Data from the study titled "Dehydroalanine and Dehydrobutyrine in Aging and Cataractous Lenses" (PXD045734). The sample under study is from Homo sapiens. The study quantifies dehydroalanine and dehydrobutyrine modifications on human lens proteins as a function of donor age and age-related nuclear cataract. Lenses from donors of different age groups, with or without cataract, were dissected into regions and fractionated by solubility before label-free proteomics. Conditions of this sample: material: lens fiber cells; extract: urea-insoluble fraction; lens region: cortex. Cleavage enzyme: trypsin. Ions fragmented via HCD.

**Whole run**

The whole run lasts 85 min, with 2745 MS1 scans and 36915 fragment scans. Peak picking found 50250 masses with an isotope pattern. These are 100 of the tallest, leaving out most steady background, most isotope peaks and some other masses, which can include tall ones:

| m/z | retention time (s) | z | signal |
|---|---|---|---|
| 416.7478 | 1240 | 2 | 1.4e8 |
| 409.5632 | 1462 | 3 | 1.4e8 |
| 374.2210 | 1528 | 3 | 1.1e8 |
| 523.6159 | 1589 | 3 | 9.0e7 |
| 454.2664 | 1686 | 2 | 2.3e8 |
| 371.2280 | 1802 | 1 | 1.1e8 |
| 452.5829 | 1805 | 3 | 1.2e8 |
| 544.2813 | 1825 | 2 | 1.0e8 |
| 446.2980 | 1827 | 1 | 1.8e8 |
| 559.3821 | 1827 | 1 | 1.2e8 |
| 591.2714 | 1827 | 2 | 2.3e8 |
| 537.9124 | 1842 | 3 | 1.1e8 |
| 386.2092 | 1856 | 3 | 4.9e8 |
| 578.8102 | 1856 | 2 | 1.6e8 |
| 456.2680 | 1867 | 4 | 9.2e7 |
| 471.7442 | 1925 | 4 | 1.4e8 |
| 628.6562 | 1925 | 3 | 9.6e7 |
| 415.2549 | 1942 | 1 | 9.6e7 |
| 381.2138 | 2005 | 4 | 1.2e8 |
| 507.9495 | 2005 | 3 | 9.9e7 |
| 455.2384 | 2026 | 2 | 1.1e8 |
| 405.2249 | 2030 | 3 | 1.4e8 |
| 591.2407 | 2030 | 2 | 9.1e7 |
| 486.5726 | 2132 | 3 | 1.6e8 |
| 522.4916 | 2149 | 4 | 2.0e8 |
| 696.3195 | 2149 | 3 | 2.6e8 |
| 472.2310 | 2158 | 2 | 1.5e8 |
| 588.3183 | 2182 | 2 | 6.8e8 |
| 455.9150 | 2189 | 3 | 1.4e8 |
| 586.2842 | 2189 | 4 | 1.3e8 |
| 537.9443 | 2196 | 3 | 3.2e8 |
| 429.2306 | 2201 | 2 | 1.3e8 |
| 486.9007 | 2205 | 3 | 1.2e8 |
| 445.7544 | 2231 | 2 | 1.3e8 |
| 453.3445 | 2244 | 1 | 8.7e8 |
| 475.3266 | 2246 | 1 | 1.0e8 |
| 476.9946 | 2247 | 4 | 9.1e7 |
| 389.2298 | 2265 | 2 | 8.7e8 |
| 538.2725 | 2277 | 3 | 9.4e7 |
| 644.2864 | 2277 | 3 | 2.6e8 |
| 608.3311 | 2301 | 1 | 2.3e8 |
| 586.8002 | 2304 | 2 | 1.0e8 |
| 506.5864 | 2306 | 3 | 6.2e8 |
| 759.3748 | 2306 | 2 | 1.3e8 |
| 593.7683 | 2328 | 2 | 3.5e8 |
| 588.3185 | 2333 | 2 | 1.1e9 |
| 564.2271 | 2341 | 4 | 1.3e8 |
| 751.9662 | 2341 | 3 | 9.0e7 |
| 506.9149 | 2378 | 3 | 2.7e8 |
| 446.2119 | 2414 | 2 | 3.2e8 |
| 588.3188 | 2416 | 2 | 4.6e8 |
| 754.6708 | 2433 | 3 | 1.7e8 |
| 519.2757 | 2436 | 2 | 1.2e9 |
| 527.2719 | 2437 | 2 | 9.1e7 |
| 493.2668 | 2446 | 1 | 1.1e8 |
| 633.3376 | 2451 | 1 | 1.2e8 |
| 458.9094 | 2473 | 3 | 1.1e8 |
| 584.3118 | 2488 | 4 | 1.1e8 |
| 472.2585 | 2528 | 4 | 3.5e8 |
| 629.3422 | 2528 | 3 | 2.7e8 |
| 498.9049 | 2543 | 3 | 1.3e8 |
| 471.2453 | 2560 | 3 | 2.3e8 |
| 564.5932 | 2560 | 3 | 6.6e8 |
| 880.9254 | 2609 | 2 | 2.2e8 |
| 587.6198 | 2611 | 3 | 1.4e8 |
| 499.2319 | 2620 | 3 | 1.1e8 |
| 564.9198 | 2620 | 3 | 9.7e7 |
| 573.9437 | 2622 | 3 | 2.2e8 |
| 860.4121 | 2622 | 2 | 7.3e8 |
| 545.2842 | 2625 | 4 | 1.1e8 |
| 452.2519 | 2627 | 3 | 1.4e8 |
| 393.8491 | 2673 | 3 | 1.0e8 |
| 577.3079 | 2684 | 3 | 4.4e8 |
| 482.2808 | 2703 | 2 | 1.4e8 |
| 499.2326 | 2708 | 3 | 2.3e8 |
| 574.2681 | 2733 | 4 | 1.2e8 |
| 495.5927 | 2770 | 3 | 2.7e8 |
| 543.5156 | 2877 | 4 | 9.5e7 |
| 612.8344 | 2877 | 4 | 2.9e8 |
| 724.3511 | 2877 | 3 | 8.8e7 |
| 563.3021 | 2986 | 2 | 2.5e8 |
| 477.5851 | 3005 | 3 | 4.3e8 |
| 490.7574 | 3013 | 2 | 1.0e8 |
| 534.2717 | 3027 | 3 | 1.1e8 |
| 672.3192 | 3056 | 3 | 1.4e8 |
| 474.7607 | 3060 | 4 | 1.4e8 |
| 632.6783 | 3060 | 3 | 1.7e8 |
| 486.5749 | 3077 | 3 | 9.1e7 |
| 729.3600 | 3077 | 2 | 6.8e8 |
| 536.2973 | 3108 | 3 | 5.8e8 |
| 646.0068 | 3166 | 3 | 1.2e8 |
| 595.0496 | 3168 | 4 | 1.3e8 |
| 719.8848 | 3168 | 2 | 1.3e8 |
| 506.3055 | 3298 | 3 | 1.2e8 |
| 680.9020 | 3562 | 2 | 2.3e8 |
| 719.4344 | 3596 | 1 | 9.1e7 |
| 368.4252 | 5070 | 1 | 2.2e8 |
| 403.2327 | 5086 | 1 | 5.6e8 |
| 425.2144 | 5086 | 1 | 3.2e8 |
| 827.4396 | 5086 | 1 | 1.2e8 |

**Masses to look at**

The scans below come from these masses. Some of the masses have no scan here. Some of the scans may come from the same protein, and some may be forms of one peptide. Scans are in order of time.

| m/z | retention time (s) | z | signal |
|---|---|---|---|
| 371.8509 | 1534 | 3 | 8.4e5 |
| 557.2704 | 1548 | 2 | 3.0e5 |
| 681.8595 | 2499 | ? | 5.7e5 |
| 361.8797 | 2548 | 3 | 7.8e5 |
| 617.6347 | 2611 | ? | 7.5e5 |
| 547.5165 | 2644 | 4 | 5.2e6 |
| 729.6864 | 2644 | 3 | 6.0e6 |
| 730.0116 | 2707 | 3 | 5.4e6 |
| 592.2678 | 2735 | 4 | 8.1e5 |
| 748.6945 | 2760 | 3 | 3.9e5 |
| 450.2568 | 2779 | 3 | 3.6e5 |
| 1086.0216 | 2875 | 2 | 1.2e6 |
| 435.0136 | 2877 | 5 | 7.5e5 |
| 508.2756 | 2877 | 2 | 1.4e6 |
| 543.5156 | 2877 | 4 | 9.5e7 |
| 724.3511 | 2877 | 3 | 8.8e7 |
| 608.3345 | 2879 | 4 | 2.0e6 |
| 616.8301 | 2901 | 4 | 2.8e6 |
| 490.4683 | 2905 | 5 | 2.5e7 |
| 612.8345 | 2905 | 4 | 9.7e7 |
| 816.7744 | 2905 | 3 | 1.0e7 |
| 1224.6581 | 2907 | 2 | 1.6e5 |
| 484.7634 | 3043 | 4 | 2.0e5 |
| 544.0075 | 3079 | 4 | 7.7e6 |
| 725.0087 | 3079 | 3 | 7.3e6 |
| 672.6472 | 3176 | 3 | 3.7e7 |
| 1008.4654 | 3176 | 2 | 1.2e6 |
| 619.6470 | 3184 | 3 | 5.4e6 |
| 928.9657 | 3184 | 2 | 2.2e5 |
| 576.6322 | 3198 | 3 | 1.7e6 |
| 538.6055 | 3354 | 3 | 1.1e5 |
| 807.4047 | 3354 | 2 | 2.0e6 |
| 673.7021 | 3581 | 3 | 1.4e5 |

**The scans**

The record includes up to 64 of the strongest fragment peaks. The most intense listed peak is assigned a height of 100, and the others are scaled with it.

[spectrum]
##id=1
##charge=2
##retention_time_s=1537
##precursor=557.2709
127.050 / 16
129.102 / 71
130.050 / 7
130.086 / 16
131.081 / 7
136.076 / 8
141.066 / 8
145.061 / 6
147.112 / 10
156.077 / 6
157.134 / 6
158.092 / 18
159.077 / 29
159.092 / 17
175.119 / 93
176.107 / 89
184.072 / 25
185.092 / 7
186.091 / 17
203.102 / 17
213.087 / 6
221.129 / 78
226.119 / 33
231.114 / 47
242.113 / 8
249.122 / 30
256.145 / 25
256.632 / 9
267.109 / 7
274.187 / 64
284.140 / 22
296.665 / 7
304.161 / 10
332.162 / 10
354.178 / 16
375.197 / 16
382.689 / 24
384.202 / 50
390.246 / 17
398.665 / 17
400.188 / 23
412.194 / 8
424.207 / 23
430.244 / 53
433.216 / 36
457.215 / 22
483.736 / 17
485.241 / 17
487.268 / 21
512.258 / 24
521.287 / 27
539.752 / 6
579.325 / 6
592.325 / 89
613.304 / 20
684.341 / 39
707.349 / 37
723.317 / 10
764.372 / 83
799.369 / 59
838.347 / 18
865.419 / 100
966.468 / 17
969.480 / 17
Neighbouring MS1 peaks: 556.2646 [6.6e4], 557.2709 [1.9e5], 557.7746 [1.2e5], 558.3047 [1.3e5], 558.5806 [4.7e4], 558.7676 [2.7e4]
Possible sequences:
1. FTTGDAMSKR - confident, 99%
Matched peaks:
* 175.119 = y1
* 390.246 = y3
* 521.287 = y4
* 592.325 = y5
* 296.665 = y5 2+
* 707.349 = y6
* 354.178 = y6 2+
* 764.372 = y7
* 382.689 = y7 2+
* 865.419 = y8
* 433.216 = y8 2+
* 966.468 = y9
* 483.736 = y9 2+
* 249.122 = b2
* 158.092 = y1-NH3
* 424.207 = y8-H2O 2+
* 231.114 = b2-H2O
* 332.162 = b3-H2O
* 221.129 = a2
* 131.081 = int(TG-CO)
* 141.066 = int(TG-H2O)
* 159.077 = int(TG)
* 185.092 = int(TT-H2O)
* 203.102 = int(TT)

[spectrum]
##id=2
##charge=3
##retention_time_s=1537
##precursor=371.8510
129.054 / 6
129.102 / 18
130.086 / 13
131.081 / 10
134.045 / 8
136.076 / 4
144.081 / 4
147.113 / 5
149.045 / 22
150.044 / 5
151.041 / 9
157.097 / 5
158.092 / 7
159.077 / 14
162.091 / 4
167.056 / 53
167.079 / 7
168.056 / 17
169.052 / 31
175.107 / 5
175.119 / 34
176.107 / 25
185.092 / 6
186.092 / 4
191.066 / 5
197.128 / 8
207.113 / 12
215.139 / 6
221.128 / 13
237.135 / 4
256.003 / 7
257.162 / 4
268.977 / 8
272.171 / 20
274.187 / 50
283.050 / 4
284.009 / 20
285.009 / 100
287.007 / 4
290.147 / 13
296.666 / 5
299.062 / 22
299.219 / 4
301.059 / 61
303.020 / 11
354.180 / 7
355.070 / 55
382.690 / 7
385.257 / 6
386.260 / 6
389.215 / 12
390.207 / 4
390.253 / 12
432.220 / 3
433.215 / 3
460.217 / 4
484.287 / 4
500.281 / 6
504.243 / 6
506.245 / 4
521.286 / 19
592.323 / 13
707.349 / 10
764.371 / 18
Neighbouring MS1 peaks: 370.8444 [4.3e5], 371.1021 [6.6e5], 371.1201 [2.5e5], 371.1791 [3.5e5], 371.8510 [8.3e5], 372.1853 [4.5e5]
Same neutral mass as scan 1, at another charge and at about the same time. Recurring here: that scan's y4, y5, y5 2+, y6, y6 2+, y7, y7 2+ and y8 2+.
Possible sequences:
1. FTTGDAMSKR - confident, 99%
Matched peaks:
* 175.119 = y1
* 521.286 = y4
* 592.323 = y5
* 296.666 = y5 2+
* 707.349 = y6
* 354.180 = y6 2+
* 764.371 = y7
* 382.690 = y7 2+
* 433.215 = y8 2+
* 158.092 = y1-NH3
* 221.128 = a2

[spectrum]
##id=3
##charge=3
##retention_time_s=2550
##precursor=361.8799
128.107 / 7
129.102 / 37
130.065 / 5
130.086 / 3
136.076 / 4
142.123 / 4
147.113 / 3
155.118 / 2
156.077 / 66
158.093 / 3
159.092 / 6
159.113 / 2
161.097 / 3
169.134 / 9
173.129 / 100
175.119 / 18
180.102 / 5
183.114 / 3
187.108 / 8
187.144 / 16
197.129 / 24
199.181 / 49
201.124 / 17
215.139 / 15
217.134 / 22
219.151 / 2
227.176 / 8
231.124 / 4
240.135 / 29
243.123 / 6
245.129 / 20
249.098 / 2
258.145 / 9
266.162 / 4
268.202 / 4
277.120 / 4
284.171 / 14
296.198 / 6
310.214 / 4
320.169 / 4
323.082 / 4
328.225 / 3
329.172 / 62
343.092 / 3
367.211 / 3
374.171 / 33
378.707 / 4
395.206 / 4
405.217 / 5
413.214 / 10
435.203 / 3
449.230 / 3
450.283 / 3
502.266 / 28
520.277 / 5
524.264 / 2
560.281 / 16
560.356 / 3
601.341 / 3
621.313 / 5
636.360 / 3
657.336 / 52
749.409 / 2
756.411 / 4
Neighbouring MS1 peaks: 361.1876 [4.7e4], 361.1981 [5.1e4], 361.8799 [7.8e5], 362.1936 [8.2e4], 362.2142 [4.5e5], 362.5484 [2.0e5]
Possible sequences:
1. LLTVPFEKH - confident, 99%
Matched peaks:
* 156.077 = y1
* 284.171 = y2
* 413.214 = y3
* 560.281 = y4
* 657.336 = y5
* 329.172 = y5 2+
* 756.411 = y6
* 378.707 = y6 2+
* 227.176 = b2
* 328.225 = b3
* 266.162 = y2-H2O
* 395.206 = y3-H2O
* 320.169 = y5-H2O 2+
* 310.214 = b3-H2O
* 199.181 = a2
* 374.171 = int(PFE)
* 405.217 = int(FEK)
* 502.266 = int(PFEK)

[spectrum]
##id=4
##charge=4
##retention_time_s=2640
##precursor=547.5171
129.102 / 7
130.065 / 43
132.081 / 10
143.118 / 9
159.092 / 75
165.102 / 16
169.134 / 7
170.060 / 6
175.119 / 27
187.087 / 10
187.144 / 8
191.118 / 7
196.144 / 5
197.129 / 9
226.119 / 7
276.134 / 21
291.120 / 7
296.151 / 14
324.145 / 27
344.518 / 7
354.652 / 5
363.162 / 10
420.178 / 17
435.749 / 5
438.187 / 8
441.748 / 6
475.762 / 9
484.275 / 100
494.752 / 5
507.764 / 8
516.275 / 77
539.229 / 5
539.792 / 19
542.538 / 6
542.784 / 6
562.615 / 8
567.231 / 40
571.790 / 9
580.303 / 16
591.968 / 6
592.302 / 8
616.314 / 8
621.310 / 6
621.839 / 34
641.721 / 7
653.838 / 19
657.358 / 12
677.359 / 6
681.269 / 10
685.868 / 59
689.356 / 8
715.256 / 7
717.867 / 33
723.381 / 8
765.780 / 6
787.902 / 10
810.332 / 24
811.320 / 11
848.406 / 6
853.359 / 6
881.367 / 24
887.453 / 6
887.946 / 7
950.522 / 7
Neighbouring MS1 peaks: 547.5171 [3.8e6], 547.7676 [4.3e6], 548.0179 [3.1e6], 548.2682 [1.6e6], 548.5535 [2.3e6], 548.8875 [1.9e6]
Possible sequences:
1. HWNEWGAFQPQM[+15.9949]QSLRR - confident, 98%
Matched peaks:
* 175.119 = y1
* 516.275 = y8 2+
* 344.518 = y8 3+
* 580.303 = y9 2+
* 653.838 = y10 2+
* 689.356 = y11 2+
* 717.867 = y12 2+
* 324.145 = b2
* 438.187 = b3
* 567.231 = b4
* 810.332 = b6
* 881.367 = b7
* 484.275 = y8-CH4SO 2+
* 507.764 = y8-NH3 2+
* 571.790 = y9-NH3 2+
* 621.839 = y10-CH4SO 2+
* 657.358 = y11-CH4SO 2+
* 685.868 = y12-CH4SO 2+
* 420.178 = b3-H2O
* 296.151 = a2
* 226.119 = int(QP)
* 276.134 = int(FQ)
* 159.092 = Imm-W

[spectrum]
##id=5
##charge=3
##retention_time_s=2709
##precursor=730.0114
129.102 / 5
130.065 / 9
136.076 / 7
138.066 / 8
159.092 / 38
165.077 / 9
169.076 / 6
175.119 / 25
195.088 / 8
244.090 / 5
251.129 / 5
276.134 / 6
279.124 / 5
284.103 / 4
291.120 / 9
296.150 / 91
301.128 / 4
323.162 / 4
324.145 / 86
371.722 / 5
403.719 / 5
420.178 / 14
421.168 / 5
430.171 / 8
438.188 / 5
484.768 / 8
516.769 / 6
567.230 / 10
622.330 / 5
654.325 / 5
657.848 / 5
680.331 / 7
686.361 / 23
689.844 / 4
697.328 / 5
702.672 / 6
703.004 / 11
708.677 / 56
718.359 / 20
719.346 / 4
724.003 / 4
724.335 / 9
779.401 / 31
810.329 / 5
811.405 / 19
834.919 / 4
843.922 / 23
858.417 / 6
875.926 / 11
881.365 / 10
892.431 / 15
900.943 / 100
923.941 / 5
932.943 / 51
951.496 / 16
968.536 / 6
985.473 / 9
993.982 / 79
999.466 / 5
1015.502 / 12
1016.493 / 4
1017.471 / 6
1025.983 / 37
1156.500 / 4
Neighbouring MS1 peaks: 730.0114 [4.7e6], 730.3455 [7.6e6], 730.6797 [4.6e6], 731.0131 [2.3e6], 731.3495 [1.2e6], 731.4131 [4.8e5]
Against scan 4, this peptide measures about 0.97 Da heavier. The peaks in common include that scan's b2, b3, b4, b6, b7 and y1. Moved by the same mass, divided by the ion's charge: scan 4's y8 2+ to 516.769, y10 2+ to 654.325, y11 2+ to 689.844, y12 2+ to 718.359.
Possible sequences:
1. HWNEWGAFQPQ[+0.9840]M[+15.9949]QSLRR - leaning, 75%
2. HWNEWGAFQPQM[+15.9949]Q[+0.9840]SLRR - doubtful, 20%
These differ only in where the modification sits.
Matched peaks, taking the likeliest candidate:
* 175.119 = y1
* 403.719 = y6 2+
* 516.769 = y8 2+
* 654.325 = y10 2+
* 689.844 = y11 2+
* 718.359 = y12 2+
* 811.405 = y13 2+
* 875.926 = y14 2+
* 932.943 = y15 2+
* 1025.983 = y16 2+
* 324.145 = b2
* 438.188 = b3
* 567.230 = b4
* 810.329 = b6
* 881.365 = b7
* 1156.500 = b9
* 371.722 = y6-CH4SO 2+
* 1015.502 = y8-NH3
* 484.768 = y8-CH4SO 2+
* 622.330 = y10-CH4SO 2+
* 657.848 = y11-CH4SO 2+
* 686.361 = y12-CH4SO 2+
* 779.401 = y13-CH4SO 2+
* 843.922 = y14-CH4SO 2+
* 900.943 = y15-CH4SO 2+
* 923.941 = y15-H2O 2+
* 993.982 = y16-CH4SO 2+
* 1017.471 = y16-NH3 2+
* 420.178 = b3-H2O
* 421.168 = b3-NH3
* 296.150 = a2
* 708.677 = p-CH4SO 3+
* 724.003 = p-H2O 3+
* 724.335 = p-NH3 3+
* 276.134 = int(FQ)
* 301.128 = int(WN)
* 430.171 = int(WNE)
* 159.092 = Imm-W

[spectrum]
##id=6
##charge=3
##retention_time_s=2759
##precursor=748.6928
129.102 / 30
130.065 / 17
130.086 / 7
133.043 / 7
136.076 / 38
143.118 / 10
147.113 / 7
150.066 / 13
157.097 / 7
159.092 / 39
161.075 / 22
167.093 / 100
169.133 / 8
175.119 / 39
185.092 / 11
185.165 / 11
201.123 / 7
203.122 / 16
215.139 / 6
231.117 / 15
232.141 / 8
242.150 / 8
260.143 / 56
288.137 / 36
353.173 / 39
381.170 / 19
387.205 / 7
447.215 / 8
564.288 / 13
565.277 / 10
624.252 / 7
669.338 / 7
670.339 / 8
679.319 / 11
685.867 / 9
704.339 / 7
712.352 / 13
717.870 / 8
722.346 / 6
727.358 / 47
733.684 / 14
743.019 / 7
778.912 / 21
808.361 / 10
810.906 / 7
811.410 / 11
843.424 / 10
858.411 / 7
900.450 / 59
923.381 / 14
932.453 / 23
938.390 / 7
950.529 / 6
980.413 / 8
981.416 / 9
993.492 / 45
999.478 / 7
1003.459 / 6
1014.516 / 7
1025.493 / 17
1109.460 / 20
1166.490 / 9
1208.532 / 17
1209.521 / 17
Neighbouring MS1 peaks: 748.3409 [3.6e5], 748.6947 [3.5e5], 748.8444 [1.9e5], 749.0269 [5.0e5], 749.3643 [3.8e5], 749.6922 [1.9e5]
Possible sequences:
1. H[+57.0215]WNEWGAFQPQM[+15.9949]QSLRR - doubtful, 25%
2. [+57.0215]-HWNEWGAFQPQM[+15.9949]QSLRR - doubtful, 10%
3. none of these - leaning, 65%
These differ only in where the modification sits.
Matched peaks, taking the likeliest candidate:
* 175.119 = y1
* 717.870 = y12 2+
* 810.906 = y13 2+
* 932.453 = y15 2+
* 1025.493 = y16 2+
* 381.170 = b2
* 624.252 = b4
* 938.390 = b7
* 1014.516 = y8-NH3
* 685.867 = y12-CH4SO 2+
* 778.912 = y13-CH4SO 2+
* 900.450 = y15-CH4SO 2+
* 993.492 = y16-CH4SO 2+
* 167.093 = a1
* 353.173 = a2
* 727.358 = p-CH4SO 3+
* 743.019 = p-NH3 3+
* 159.092 = Imm-W
* 811.410 = y13 2+ 13C

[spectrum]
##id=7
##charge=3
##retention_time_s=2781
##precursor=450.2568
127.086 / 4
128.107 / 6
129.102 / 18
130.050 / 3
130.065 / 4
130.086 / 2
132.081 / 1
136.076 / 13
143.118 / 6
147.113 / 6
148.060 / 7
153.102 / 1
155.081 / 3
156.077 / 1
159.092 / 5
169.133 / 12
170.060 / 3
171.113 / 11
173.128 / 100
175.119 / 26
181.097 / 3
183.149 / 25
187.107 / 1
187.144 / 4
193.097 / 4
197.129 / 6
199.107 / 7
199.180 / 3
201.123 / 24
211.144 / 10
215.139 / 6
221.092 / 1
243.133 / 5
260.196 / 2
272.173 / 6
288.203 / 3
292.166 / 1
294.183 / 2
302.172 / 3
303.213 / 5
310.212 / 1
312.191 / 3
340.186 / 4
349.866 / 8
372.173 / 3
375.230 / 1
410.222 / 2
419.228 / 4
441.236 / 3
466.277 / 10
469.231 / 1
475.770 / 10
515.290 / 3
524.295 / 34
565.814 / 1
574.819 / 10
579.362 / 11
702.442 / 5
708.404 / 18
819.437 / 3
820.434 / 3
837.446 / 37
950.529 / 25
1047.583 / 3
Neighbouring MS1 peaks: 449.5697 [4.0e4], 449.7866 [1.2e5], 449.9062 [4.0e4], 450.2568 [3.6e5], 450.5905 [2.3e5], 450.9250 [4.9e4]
Possible sequences:
1. SITPLEELYKR - confident, 99%
Matched peaks:
* 175.119 = y1
* 303.213 = y2
* 466.277 = y3
* 579.362 = y4
* 708.404 = y5
* 837.446 = y6
* 419.228 = y6 2+
* 950.529 = y7
* 475.770 = y7 2+
* 1047.583 = y8
* 524.295 = y8 2+
* 349.866 = y8 3+
* 574.819 = y9 2+
* 201.123 = b2
* 302.172 = b3
* 819.437 = y6-H2O
* 410.222 = y6-H2O 2+
* 515.290 = y8-H2O 2+
* 565.814 = y9-H2O 2+
* 173.128 = a2
* 171.113 = int(TP-CO)
* 181.097 = int(TP-H2O)
* 183.149 = int(PL-CO)
* 187.144 = int(IT-CO)
* 197.129 = int(IT-H2O)
* 199.107 = int(TP)
* 211.144 = int(PL)
* 215.139 = int(IT)
* 243.133 = int(LE)
* 292.166 = int(YK)
* 294.183 = int(ITP-H2O)
* 312.191 = int(ITP)
* 340.186 = int(PLE)
* 372.173 = int(LEE)
* 441.236 = int(TPLE)
* 469.231 = int(PLEE)
* 136.076 = Imm-Y

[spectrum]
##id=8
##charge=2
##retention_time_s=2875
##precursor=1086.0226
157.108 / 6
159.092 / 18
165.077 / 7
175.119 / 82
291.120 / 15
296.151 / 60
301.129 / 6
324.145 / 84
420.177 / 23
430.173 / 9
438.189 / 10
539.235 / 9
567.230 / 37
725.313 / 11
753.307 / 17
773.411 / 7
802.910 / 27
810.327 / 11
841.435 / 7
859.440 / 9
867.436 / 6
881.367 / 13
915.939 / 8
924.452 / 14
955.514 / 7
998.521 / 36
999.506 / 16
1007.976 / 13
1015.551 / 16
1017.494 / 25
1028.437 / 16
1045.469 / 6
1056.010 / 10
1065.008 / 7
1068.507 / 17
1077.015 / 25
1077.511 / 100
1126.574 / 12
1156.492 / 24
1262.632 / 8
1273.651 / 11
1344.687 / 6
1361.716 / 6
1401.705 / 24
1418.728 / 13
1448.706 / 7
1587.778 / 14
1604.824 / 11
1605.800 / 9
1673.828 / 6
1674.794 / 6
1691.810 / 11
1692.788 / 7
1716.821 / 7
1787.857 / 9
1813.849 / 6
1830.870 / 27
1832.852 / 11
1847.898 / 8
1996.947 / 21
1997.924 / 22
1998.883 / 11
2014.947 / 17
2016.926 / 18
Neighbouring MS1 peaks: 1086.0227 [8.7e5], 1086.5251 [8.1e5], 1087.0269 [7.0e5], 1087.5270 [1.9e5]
Relative to scan 4, the neutral mass is about 16.01 Da lighter. The peaks in common include scan 4's b2, b3, b4, b6, b7 and y1.
Possible sequences:
1. HWNEWGAFQPQMQSLRR - confident, 99%
Matched peaks:
* 175.119 = y1
* 1015.551 = y8
* 1361.716 = y11
* 1418.728 = y12
* 1604.824 = y13
* 802.910 = y13 2+
* 867.436 = y14 2+
* 1847.898 = y15
* 924.452 = y15 2+
* 1017.494 = y16 2+
* 324.145 = b2
* 438.189 = b3
* 567.230 = b4
* 753.307 = b5
* 810.327 = b6
* 881.367 = b7
* 1028.437 = b8
* 1156.492 = b9
* 1996.947 = b16
* 157.108 = y1-H2O
* 773.411 = y6-NH3
* 998.521 = y8-NH3
* 1126.574 = y9-NH3
* 1273.651 = y10-NH3
* 1344.687 = y11-NH3
* 1401.705 = y12-NH3
* 1587.778 = y13-NH3
* 1716.821 = y14-NH3
* 1830.870 = y15-NH3
* 915.939 = y15-NH3 2+
* 2016.926 = y16-NH3
* 420.177 = b3-H2O
* 296.151 = a2
* 539.235 = a4
* 725.313 = a5
* 1077.015 = p-H2O 2+
* 1077.511 = p-NH3 2+
* 301.129 = int(WN)
* 430.173 = int(WNE)
* 159.092 = Imm-W

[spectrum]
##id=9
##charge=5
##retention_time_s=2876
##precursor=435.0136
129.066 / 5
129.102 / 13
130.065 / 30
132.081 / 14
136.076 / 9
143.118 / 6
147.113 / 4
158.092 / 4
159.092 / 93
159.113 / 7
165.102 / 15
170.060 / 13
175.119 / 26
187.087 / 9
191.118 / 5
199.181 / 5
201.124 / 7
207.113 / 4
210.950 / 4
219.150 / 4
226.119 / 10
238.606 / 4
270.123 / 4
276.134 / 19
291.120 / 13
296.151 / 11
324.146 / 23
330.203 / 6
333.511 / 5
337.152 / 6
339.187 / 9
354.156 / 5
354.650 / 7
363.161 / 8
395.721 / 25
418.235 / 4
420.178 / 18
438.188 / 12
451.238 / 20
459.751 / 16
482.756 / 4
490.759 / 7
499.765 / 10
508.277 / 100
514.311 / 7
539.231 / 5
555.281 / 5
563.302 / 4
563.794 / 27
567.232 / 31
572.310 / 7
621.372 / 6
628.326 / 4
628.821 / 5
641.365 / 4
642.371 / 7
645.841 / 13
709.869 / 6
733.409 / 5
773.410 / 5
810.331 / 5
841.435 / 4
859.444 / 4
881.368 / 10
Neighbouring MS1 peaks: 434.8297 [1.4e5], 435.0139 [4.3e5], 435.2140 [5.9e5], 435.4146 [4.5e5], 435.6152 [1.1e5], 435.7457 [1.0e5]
The same neutral mass as scan 8, at another charge and at about the same time. Recurring here: scan 8's b2, b3, b4, b6, b7 and y1.
Possible sequences:
1. HWNEWGAFQPQMQSLRR - confident, 99%
Matched peaks:
* 175.119 = y1
* 330.203 = y5 2+
* 395.721 = y6 2+
* 459.751 = y7 2+
* 508.277 = y8 2+
* 339.187 = y8 3+
* 572.310 = y9 2+
* 645.841 = y10 2+
* 709.869 = y12 2+
* 324.146 = b2
* 438.188 = b3
* 567.232 = b4
* 810.331 = b6
* 881.368 = b7
* 158.092 = y1-NH3
* 514.311 = y4-NH3
* 642.371 = y5-NH3
* 773.410 = y6-NH3
* 451.238 = y7-NH3 2+
* 499.765 = y8-NH3 2+
* 563.302 = y9-H2O 2+
* 563.794 = y9-NH3 2+
* 420.178 = b3-H2O
* 296.151 = a2
* 129.066 = int(GA)
* 201.124 = int(SL)
* 226.119 = int(QP)
* 276.134 = int(FQ)
* 159.092 = Imm-W

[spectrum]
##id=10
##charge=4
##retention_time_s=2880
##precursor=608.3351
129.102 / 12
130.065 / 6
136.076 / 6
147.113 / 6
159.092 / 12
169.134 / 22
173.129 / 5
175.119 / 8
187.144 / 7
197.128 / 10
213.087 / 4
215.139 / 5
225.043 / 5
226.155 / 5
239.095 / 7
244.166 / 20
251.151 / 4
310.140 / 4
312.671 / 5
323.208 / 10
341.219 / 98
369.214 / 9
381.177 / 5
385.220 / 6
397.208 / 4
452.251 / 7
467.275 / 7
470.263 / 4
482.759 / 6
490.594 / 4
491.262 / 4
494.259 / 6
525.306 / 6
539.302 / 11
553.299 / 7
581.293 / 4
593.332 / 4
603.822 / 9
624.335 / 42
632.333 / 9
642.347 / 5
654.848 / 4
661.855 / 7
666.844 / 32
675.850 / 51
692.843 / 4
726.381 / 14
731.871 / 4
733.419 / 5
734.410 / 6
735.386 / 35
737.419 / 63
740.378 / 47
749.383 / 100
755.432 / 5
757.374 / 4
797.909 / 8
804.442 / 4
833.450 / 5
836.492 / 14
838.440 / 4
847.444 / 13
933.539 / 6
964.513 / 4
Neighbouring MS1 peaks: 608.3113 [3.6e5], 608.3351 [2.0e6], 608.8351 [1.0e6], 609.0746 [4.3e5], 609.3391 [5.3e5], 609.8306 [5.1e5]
Possible sequences: unassigned

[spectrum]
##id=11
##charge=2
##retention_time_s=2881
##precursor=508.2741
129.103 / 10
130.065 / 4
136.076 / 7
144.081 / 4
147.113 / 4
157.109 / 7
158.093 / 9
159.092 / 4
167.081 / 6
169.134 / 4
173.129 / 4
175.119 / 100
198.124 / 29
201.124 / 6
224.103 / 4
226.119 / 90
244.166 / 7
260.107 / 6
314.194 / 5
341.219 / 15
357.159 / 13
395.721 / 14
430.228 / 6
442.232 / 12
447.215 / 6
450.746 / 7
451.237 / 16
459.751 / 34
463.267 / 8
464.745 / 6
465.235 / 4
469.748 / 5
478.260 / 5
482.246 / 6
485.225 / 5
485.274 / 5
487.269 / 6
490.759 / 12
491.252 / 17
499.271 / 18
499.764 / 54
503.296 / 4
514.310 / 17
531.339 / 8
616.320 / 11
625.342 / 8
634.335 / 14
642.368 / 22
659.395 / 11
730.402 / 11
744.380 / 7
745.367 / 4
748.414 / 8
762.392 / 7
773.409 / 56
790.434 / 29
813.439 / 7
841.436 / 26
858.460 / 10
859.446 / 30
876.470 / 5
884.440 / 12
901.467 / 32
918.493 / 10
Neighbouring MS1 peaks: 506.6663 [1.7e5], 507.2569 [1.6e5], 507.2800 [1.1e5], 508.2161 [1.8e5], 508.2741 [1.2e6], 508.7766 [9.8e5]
Against scan 9, this peptide measures about 1155.50 Da lighter. The two peak together, so the shorter may have broken off the longer in the ion source. Shared peaks include that scan's y1, y6 2+ and y7 2+.
Possible sequences:
1. PQMQSLRR - fairly confident, 90%
Matched peaks:
* 175.119 = y1
* 531.339 = y4
* 659.395 = y5
* 790.434 = y6
* 395.721 = y6 2+
* 918.493 = y7
* 459.751 = y7 2+
* 226.119 = b2
* 357.159 = b3
* 841.436 = b7
* 157.109 = y1-H2O
* 158.093 = y1-NH3
* 314.194 = y2-NH3
* 514.310 = y4-NH3
* 642.368 = y5-NH3
* 773.409 = y6-NH3
* 901.467 = y7-NH3
* 450.746 = y7-H2O 2+
* 451.237 = y7-NH3 2+
* 198.124 = a2
* 813.439 = a7
* 499.271 = p-H2O 2+
* 499.764 = p-NH3 2+
* 173.129 = int(SL-CO)
* 201.124 = int(SL)
* 260.107 = int(QM)

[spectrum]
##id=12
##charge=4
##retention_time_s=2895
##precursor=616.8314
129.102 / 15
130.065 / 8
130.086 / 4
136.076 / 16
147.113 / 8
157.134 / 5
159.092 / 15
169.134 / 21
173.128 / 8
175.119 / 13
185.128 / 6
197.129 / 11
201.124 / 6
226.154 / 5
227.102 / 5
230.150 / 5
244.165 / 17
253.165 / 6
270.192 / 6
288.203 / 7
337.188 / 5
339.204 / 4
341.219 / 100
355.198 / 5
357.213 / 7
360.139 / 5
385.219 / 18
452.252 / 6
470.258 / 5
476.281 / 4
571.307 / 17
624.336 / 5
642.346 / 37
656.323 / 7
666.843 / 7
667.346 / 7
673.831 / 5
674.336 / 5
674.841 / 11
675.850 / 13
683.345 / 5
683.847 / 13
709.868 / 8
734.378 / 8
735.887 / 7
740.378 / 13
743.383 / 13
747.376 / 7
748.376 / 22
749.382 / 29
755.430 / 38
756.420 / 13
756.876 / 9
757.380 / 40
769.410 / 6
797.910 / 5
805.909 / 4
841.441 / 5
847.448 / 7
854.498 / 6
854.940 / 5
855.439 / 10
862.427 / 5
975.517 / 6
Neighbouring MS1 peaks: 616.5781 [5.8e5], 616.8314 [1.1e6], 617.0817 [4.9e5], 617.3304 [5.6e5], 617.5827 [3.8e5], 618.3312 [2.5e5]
Possible sequences:
1. LRDKQWH[+15.9949]LEGSFPVLATEPPK - doubtful, 35%
2. LRDKQW[+15.9949]HLEGSFPVLATEPPK - doubtful, 30%
3. none of these - doubtful, 35%
These differ only in where the modification sits.
Matched peaks, taking the likeliest candidate:
* 147.113 = y1
* 244.165 = y2
* 341.219 = y3
* 470.258 = y4
* 571.307 = y5
* 642.346 = y6
* 755.430 = y7
* 854.498 = y8
* 476.281 = y9 2+
* 270.192 = b2
* 385.219 = b3
* 683.847 = b11 2+
* 757.380 = b12 2+
* 805.909 = b13 2+
* 855.439 = b14 2+
* 129.102 = y1-H2O
* 130.086 = y1-NH3
* 226.154 = y2-H2O
* 452.252 = y4-H2O
* 253.165 = b2-NH3
* 674.841 = b11-H2O 2+
* 748.376 = b12-H2O 2+
* 157.134 = int(LA-CO)
* 169.134 = int(PV-CO)
* 185.128 = int(LA)
* 197.129 = int(PV)
* 227.102 = int(EP)
* 159.092 = Imm-W

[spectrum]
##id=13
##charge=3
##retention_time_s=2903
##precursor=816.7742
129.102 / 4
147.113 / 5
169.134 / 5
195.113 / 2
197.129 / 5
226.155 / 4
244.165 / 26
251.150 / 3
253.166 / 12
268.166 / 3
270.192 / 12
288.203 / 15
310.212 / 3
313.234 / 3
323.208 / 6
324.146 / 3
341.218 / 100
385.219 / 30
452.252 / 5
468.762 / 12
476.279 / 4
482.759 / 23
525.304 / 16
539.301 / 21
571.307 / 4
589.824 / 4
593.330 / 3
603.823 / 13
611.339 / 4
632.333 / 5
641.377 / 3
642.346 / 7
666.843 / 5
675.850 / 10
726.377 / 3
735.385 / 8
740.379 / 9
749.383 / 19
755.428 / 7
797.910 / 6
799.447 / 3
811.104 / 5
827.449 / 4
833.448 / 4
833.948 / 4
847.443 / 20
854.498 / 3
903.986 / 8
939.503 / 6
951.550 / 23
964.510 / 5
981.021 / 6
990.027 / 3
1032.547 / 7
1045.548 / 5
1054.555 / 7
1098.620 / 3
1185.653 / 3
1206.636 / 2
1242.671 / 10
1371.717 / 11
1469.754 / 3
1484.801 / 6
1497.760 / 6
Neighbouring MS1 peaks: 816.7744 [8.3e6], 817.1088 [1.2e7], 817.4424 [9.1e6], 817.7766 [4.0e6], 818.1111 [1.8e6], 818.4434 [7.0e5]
Possible sequences:
1. LRDKQWHLEGSFPVLATEPPK - confident, 99%
Matched peaks:
* 147.113 = y1
* 244.165 = y2
* 341.218 = y3
* 571.307 = y5
* 642.346 = y6
* 755.428 = y7
* 854.498 = y8
* 951.550 = y9
* 476.279 = y9 2+
* 1098.620 = y10
* 1185.653 = y11
* 593.330 = y11 2+
* 1242.671 = y12
* 1371.717 = y13
* 1484.801 = y14
* 1032.547 = y18 2+
* 270.192 = b2
* 385.219 = b3
* 641.377 = b5
* 827.449 = b6
* 964.510 = b7
* 482.759 = b7 2+
* 539.301 = b8 2+
* 1206.636 = b9
* 603.823 = b9 2+
* 632.333 = b10 2+
* 675.850 = b11 2+
* 1497.760 = b12
* 749.383 = b12 2+
* 797.910 = b13 2+
* 847.443 = b14 2+
* 903.986 = b15 2+
* 939.503 = b16 2+
* 990.027 = b17 2+
* 1054.555 = b18 2+
* 129.102 = y1-H2O
* 226.155 = y2-H2O
* 323.208 = y3-H2O
* 452.252 = y4-H2O
* 253.166 = b2-NH3
* 666.843 = b11-H2O 2+
* 740.379 = b12-H2O 2+
* 981.021 = b17-H2O 2+
* 1045.548 = b18-H2O 2+
* 811.104 = p-NH3 3+
* 169.134 = int(PV-CO)
* 195.113 = int(PP)
* 197.129 = int(PV)
* 251.150 = int(HL)
* 310.212 = int(PVL)
* 324.146 = int(WH)
* 611.339 = int(PVLATE)

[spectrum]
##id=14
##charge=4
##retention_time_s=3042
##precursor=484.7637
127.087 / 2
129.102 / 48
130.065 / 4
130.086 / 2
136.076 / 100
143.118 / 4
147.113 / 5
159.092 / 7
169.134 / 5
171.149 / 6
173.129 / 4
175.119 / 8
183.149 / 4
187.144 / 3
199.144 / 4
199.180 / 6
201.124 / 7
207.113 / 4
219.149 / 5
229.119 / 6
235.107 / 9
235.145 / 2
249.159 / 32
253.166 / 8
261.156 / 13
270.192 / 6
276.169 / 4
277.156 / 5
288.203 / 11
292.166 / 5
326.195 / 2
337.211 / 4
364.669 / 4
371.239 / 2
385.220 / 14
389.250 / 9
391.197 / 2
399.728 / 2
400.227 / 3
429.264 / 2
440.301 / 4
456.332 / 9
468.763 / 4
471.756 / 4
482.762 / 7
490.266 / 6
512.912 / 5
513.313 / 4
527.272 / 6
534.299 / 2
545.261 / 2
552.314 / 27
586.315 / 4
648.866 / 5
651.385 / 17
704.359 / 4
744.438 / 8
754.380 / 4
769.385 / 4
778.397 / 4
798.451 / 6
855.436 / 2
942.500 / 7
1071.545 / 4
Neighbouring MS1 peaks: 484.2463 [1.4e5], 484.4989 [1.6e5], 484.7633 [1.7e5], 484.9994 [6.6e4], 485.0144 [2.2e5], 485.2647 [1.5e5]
Possible sequences:
1. YLDFKVVEGSFVYKGGK - confident, 99%
Matched peaks:
* 147.113 = y1
* 261.156 = y3
* 389.250 = y4
* 552.314 = y5
* 651.385 = y6
* 326.195 = y6 2+
* 798.451 = y7
* 399.728 = y7 2+
* 942.500 = y9
* 471.756 = y9 2+
* 1071.545 = y10
* 277.156 = b2
* 129.102 = y1-H2O
* 130.086 = y1-NH3
* 371.239 = y4-H2O
* 527.272 = y10-H2O 2+
* 249.159 = a2
* 171.149 = int(VV-CO)
* 199.144 = int(VV)
* 201.124 = int(LD-CO)
* 207.113 = int(SF-CO)
* 229.119 = int(LD)
* 235.107 = int(SF)
* 276.169 = int(FK)
* 292.166 = int(YK)
* 391.197 = int(DFK)
* 490.266 = int(DFKV)
* 136.076 = Imm-Y

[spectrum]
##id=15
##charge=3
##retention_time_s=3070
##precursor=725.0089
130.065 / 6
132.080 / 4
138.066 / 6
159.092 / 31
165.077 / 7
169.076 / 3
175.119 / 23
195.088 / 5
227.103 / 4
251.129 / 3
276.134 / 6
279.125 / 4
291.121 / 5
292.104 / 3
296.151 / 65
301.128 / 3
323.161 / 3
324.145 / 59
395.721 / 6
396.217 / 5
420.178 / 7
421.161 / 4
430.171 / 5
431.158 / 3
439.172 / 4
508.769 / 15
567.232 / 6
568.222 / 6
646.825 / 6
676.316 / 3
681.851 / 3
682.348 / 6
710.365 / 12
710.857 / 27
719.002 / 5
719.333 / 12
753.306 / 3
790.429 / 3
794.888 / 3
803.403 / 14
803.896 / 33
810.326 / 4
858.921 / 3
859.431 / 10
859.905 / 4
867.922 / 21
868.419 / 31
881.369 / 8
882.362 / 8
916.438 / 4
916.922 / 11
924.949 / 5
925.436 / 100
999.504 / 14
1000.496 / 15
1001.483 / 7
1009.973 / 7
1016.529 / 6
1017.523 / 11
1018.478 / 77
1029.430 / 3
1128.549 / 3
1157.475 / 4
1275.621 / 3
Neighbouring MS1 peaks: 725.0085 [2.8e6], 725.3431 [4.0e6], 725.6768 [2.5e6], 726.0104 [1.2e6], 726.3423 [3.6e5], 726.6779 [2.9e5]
Against scan 9, the neutral mass is about 1.97 Da heavier. The peaks in common include that scan's b2, b4, b6, b7, y1 and y6 2+. Moved by the same mass, divided by the ion's charge: that scan's y10 2+ to 646.825, y12 2+ to 710.857.
Possible sequences:
1. HWNEWGAFQ[+0.9840]PQ[+0.9840]MQSLRR - fairly confident, 90%
2. HWNEWGAFQ[+0.9840]PQMQ[+0.9840]SLRR - doubtful, 10%
These differ only in where the modification sits.
Matched peaks, taking the likeliest candidate:
* 175.119 = y1
* 790.429 = y6
* 395.721 = y6 2+
* 1016.529 = y8
* 508.769 = y8 2+
* 646.825 = y10 2+
* 682.348 = y11 2+
* 710.857 = y12 2+
* 803.896 = y13 2+
* 868.419 = y14 2+
* 925.436 = y15 2+
* 1018.478 = y16 2+
* 324.145 = b2
* 567.232 = b4
* 753.306 = b5
* 810.326 = b6
* 881.369 = b7
* 1157.475 = b9
* 999.504 = y8-NH3
* 1128.549 = y9-NH3
* 1275.621 = y10-NH3
* 794.888 = y13-H2O 2+
* 859.905 = y14-NH3 2+
* 916.438 = y15-H2O 2+
* 916.922 = y15-NH3 2+
* 1009.973 = y16-NH3 2+
* 420.178 = b3-H2O
* 421.161 = b3-NH3
* 296.151 = a2
* 719.002 = p-H2O 3+
* 719.333 = p-NH3 3+
* 227.103 = int(Q[+0.9840]P)
* 276.134 = int(GAF)
* 301.128 = int(WN)
* 430.171 = int(WNE)
* 159.092 = Imm-W

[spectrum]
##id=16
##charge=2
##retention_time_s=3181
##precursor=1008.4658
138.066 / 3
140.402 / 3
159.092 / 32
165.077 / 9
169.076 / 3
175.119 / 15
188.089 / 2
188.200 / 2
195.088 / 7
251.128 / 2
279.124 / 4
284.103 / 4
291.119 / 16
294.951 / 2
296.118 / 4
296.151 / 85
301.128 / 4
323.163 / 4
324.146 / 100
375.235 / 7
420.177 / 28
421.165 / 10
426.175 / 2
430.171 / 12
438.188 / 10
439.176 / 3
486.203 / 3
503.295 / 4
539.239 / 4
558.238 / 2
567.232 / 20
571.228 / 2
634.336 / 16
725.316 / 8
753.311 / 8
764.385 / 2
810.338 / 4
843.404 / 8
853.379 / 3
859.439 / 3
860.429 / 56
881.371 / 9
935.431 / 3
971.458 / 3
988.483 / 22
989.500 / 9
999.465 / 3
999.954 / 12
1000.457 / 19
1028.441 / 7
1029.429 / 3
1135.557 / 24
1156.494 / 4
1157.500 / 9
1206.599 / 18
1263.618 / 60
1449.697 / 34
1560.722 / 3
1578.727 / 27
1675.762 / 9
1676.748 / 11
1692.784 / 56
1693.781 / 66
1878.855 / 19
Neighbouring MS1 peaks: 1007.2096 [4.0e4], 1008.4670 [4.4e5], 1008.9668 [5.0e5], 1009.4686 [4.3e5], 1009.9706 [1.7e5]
Against scan 15, the neutral mass is about 157.09 Da lighter. The peaks in common include scan 15's b2, b4, b5, b6, b7 and y1.
Possible sequences:
1. HWNEWGAFQPQ[+0.9840]MQSLR - fairly confident, 95%
Matched peaks:
* 175.119 = y1
* 375.235 = y3
* 503.295 = y4
* 634.336 = y5
* 860.429 = y7
* 988.483 = y8
* 1135.557 = y9
* 1206.599 = y10
* 1263.618 = y11
* 1449.697 = y12
* 1578.727 = y13
* 1692.784 = y14
* 1878.855 = y15
* 324.146 = b2
* 438.188 = b3
* 567.232 = b4
* 753.311 = b5
* 810.338 = b6
* 881.371 = b7
* 1028.441 = b8
* 1156.494 = b9
* 843.404 = y7-NH3
* 971.458 = y8-NH3
* 1560.722 = y13-H2O
* 1675.762 = y14-NH3
* 420.177 = b3-H2O
* 421.165 = b3-NH3
* 296.151 = a2
* 539.239 = a4
* 725.316 = a5
* 853.379 = a7
* 999.465 = p-H2O 2+
* 999.954 = p-NH3 2+
* 301.128 = int(WN)
* 430.171 = int(WNE)
* 486.203 = int(QPQ[+0.9840]M)
* 159.092 = Imm-W
* 1000.457 = p-NH3 2+ 13C
* 1693.781 = y14 13C

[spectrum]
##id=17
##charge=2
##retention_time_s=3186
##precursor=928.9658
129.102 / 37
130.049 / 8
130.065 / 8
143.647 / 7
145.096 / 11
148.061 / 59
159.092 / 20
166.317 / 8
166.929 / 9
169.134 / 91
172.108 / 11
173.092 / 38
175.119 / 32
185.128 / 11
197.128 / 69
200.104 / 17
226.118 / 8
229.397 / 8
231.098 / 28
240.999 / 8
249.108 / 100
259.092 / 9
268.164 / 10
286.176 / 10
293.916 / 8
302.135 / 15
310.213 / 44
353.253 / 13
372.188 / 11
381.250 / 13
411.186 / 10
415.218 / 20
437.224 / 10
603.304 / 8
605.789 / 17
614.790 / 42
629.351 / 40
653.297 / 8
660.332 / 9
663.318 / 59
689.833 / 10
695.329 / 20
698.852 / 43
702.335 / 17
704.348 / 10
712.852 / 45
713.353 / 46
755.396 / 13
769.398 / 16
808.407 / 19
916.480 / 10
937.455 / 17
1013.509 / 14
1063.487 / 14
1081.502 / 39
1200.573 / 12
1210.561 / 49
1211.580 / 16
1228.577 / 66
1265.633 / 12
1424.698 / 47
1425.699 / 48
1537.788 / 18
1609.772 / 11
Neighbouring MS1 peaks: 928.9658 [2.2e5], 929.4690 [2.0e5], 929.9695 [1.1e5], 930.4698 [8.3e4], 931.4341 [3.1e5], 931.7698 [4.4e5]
Possible sequences:
1. DKQWHLEGSFPVLATE - confident, 99%
Matched peaks:
* 148.061 = y1
* 249.108 = y2
* 629.351 = y6
* 372.188 = b3
* 695.329 = b5
* 808.407 = b6
* 937.455 = b7
* 1081.502 = b9
* 1228.577 = b10
* 614.790 = b10 2+
* 663.318 = b11 2+
* 1424.698 = b12
* 712.852 = b12 2+
* 1537.788 = b13
* 769.398 = b13 2+
* 130.049 = y1-H2O
* 231.098 = y2-H2O
* 302.135 = y3-H2O
* 415.218 = y4-H2O
* 226.118 = b2-H2O
* 1063.487 = b9-H2O
* 1210.561 = b10-H2O
* 605.789 = b10-H2O 2+
* 145.096 = int(AT-CO)
* 169.134 = int(PV-CO)
* 173.092 = int(AT)
* 185.128 = int(LA)
* 197.128 = int(PV)
* 268.164 = int(LAT-H2O)
* 286.176 = int(LAT)
* 310.213 = int(PVL)
* 381.250 = int(PVLA)
* 159.092 = Imm-W
* 713.353 = b12 2+ 13C
* 1425.699 = b12 13C

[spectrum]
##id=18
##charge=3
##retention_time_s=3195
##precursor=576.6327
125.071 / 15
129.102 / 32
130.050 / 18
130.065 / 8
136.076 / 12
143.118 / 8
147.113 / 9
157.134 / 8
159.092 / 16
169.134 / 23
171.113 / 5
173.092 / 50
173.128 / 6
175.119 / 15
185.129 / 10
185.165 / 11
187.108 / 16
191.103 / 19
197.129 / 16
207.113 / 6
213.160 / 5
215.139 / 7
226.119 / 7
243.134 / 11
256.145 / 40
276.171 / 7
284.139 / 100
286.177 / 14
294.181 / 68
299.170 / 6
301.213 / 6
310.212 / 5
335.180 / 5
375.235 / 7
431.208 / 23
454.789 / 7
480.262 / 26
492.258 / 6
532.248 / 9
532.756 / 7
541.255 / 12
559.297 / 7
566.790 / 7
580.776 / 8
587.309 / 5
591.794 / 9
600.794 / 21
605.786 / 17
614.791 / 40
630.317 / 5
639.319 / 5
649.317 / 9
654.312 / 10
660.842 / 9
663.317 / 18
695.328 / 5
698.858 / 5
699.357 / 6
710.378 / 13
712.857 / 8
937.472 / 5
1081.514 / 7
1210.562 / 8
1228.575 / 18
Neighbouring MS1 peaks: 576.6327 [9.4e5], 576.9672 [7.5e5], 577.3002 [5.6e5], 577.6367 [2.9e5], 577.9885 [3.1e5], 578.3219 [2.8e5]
Relative to scan 17, this peptide measures about 129.04 Da lighter. Recurring here: that scan's b5, b9, b10, b10 2+, b11 2+ and b12 2+.
Possible sequences:
1. DKQWHLEGSFPVLAT - fairly confident, 90%
Matched peaks:
* 191.103 = y2
* 695.328 = b5
* 1081.514 = b9
* 541.255 = b9 2+
* 1228.575 = b10
* 614.791 = b10 2+
* 663.317 = b11 2+
* 712.857 = b12 2+
* 173.092 = y2-H2O
* 286.177 = y3-H2O
* 226.119 = b2-H2O
* 532.248 = b9-H2O 2+
* 1210.562 = b10-H2O
* 605.786 = b10-H2O 2+
* 654.312 = b11-H2O 2+
* 310.212 = int(PVL)
* 159.092 = Imm-W

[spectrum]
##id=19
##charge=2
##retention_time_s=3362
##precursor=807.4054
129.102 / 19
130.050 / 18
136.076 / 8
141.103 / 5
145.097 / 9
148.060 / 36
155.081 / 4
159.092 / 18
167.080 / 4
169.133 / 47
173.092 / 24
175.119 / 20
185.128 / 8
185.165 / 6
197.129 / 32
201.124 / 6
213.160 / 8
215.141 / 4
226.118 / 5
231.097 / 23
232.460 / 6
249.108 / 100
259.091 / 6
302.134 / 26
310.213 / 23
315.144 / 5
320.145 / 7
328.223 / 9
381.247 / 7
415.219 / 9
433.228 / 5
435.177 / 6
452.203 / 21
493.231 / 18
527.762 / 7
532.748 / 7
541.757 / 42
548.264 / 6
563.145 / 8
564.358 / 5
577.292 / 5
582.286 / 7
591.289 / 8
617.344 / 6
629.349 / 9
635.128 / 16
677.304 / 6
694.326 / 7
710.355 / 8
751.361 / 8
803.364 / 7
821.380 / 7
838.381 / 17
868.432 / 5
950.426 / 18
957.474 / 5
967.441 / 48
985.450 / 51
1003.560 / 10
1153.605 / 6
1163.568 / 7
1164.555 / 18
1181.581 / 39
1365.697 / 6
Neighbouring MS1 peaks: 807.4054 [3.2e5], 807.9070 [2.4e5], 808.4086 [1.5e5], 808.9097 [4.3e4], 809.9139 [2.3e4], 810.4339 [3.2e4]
Relative to scan 17, the neutral mass is about 243.12 Da lighter. Recurring here: that scan's y1, y2 and y6. Shifted by that mass, divided by the ion's charge: that scan's b5 to 452.203 (b3 here), b7 to 694.326 (b5 here), b9 to 838.381 (b7 here), b10 to 985.450 (b8 here), b10 2+ to 493.231 (b8 2+ here).
Possible sequences:
1. QWHLEGSFPVLATE - confident, 99%
Matched peaks:
* 148.060 = y1
* 249.108 = y2
* 320.145 = y3
* 433.228 = y4
* 629.349 = y6
* 315.144 = b2
* 452.203 = b3
* 694.326 = b5
* 838.381 = b7
* 985.450 = b8
* 493.231 = b8 2+
* 541.757 = b9 2+
* 1181.581 = b10
* 591.289 = b10 2+
* 1365.697 = b12
* 130.050 = y1-H2O
* 231.097 = y2-H2O
* 302.134 = y3-H2O
* 415.219 = y4-H2O
* 435.177 = b3-NH3
* 548.264 = b4-NH3
* 677.304 = b5-NH3
* 967.441 = b8-H2O
* 532.748 = b9-H2O 2+
* 1163.568 = b10-H2O
* 1164.555 = b10-NH3
* 582.286 = b10-H2O 2+
* 145.097 = int(AT-CO)
* 155.081 = int(AT-H2O)
* 169.133 = int(PV-CO)
* 173.092 = int(AT)
* 185.128 = int(LA)
* 185.165 = int(VL-CO)
* 197.129 = int(PV)
* 213.160 = int(VL)
* 310.213 = int(PVL)
* 381.247 = int(PVLA)
* 159.092 = Imm-W

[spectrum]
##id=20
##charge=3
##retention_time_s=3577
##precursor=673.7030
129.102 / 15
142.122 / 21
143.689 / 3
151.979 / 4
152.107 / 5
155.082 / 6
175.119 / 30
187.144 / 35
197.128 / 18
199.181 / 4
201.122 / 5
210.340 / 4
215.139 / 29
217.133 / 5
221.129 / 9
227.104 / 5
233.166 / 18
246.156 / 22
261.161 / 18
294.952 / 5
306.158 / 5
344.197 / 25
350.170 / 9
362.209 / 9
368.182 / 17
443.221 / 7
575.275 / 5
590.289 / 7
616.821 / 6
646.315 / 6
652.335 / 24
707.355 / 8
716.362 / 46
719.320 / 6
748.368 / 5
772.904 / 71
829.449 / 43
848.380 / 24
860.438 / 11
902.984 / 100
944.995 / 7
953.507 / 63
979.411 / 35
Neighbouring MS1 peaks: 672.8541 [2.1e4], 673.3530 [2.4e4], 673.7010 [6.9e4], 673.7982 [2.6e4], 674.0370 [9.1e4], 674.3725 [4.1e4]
Possible sequences:
1. ITFLLQAIRN[+0.9840]TTAAEEAR - fairly confident, 95%
Matched peaks:
* 175.119 = y1
* 246.156 = y2
* 575.275 = y5
* 646.315 = y6
* 616.821 = y11 2+
* 652.335 = y12 2+
* 716.362 = y13 2+
* 772.904 = y14 2+
* 829.449 = y15 2+
* 902.984 = y16 2+
* 953.507 = y17 2+
* 215.139 = b2
* 362.209 = b3
* 707.355 = y13-H2O 2+
* 944.995 = y17-NH3 2+
* 197.128 = b2-H2O
* 344.197 = b3-H2O
* 187.144 = a2
* 233.166 = int(FL-CO)
* 261.161 = int(FL)

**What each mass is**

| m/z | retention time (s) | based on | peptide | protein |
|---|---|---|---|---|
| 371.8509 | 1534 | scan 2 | FTTGDAMSKR | COTL1 |
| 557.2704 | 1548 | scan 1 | FTTGDAMSKR | COTL1 |
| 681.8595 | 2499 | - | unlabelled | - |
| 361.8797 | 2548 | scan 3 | LLTVPFEKH | PGLS |
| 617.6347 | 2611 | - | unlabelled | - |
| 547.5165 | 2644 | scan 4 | HWNEWGAFQPQM[+15.9949]QSLRR | CRYBB1 |
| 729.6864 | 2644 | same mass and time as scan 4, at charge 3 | HWNEWGAFQPQM[+15.9949]QSLRR | CRYBB1 |
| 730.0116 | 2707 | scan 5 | HWNEWGAFQPQ[+0.9840]M[+15.9949]QSLRR (site uncertain) | CRYBB1 |
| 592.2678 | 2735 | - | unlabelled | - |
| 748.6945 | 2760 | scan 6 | H[+57.0215]WNEWGAFQPQM[+15.9949]QSLRR (only a guess) | CRYBB1, if the peptide is right |
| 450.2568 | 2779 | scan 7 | SITPLEELYKR | GDI1 |
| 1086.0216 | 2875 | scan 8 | HWNEWGAFQPQMQSLRR | CRYBB1 |
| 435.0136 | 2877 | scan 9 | HWNEWGAFQPQMQSLRR | CRYBB1 |
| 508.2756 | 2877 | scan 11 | PQMQSLRR | CRYBB1 |
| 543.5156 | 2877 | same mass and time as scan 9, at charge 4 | HWNEWGAFQPQMQSLRR | CRYBB1 |
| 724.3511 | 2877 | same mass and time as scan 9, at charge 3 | HWNEWGAFQPQMQSLRR | CRYBB1 |
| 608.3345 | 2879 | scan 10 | unlabelled | - |
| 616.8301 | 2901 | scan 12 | LRDKQWH[+15.9949]LEGSFPVLATEPPK (only a guess) | CRYBB1, if the peptide is right |
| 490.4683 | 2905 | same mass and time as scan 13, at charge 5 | LRDKQWHLEGSFPVLATEPPK | CRYBB1 |
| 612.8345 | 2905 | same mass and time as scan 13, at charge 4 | LRDKQWHLEGSFPVLATEPPK | CRYBB1 |
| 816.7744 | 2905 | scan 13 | LRDKQWHLEGSFPVLATEPPK | CRYBB1 |
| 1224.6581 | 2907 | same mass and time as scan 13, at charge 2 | LRDKQWHLEGSFPVLATEPPK | CRYBB1 |
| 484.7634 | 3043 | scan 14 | YLDFKVVEGSFVYKGGK | GDI1 |
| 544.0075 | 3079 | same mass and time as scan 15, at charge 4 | HWNEWGAFQ[+0.9840]PQ[+0.9840]MQSLRR (site uncertain) | CRYBB1 |
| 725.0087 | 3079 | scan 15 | HWNEWGAFQ[+0.9840]PQ[+0.9840]MQSLRR (site uncertain) | CRYBB1 |
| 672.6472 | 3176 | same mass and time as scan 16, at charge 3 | HWNEWGAFQPQ[+0.9840]MQSLR | CRYBB1 |
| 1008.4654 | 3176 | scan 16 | HWNEWGAFQPQ[+0.9840]MQSLR | CRYBB1 |
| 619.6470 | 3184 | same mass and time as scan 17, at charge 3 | DKQWHLEGSFPVLATE | CRYBB1 |
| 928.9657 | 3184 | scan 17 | DKQWHLEGSFPVLATE | CRYBB1 |
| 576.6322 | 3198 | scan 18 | DKQWHLEGSFPVLAT | CRYBB1 |
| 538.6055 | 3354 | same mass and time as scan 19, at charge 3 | QWHLEGSFPVLATE | CRYBB1 |
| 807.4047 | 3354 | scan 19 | QWHLEGSFPVLATE | CRYBB1 |
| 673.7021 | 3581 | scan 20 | ITFLLQAIRN[+0.9840]TTAAEEAR | IPO5 |

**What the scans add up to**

- Scans 4, 5, 8, 9, 11, 13, 15, 16, 17, 18 and 19: 7 peptides of Beta-crystallin B1 (CRYBB1, P53674). These scans cover residues 215-252 of its 252 residues. Scans 6 and 12 may belong here too.
- Scans 7 and 14: 2 peptides of Rab GDP dissociation inhibitor alpha (GDI1, P31150). These scans cover residues 45-55 and 99-115 of its 447 residues.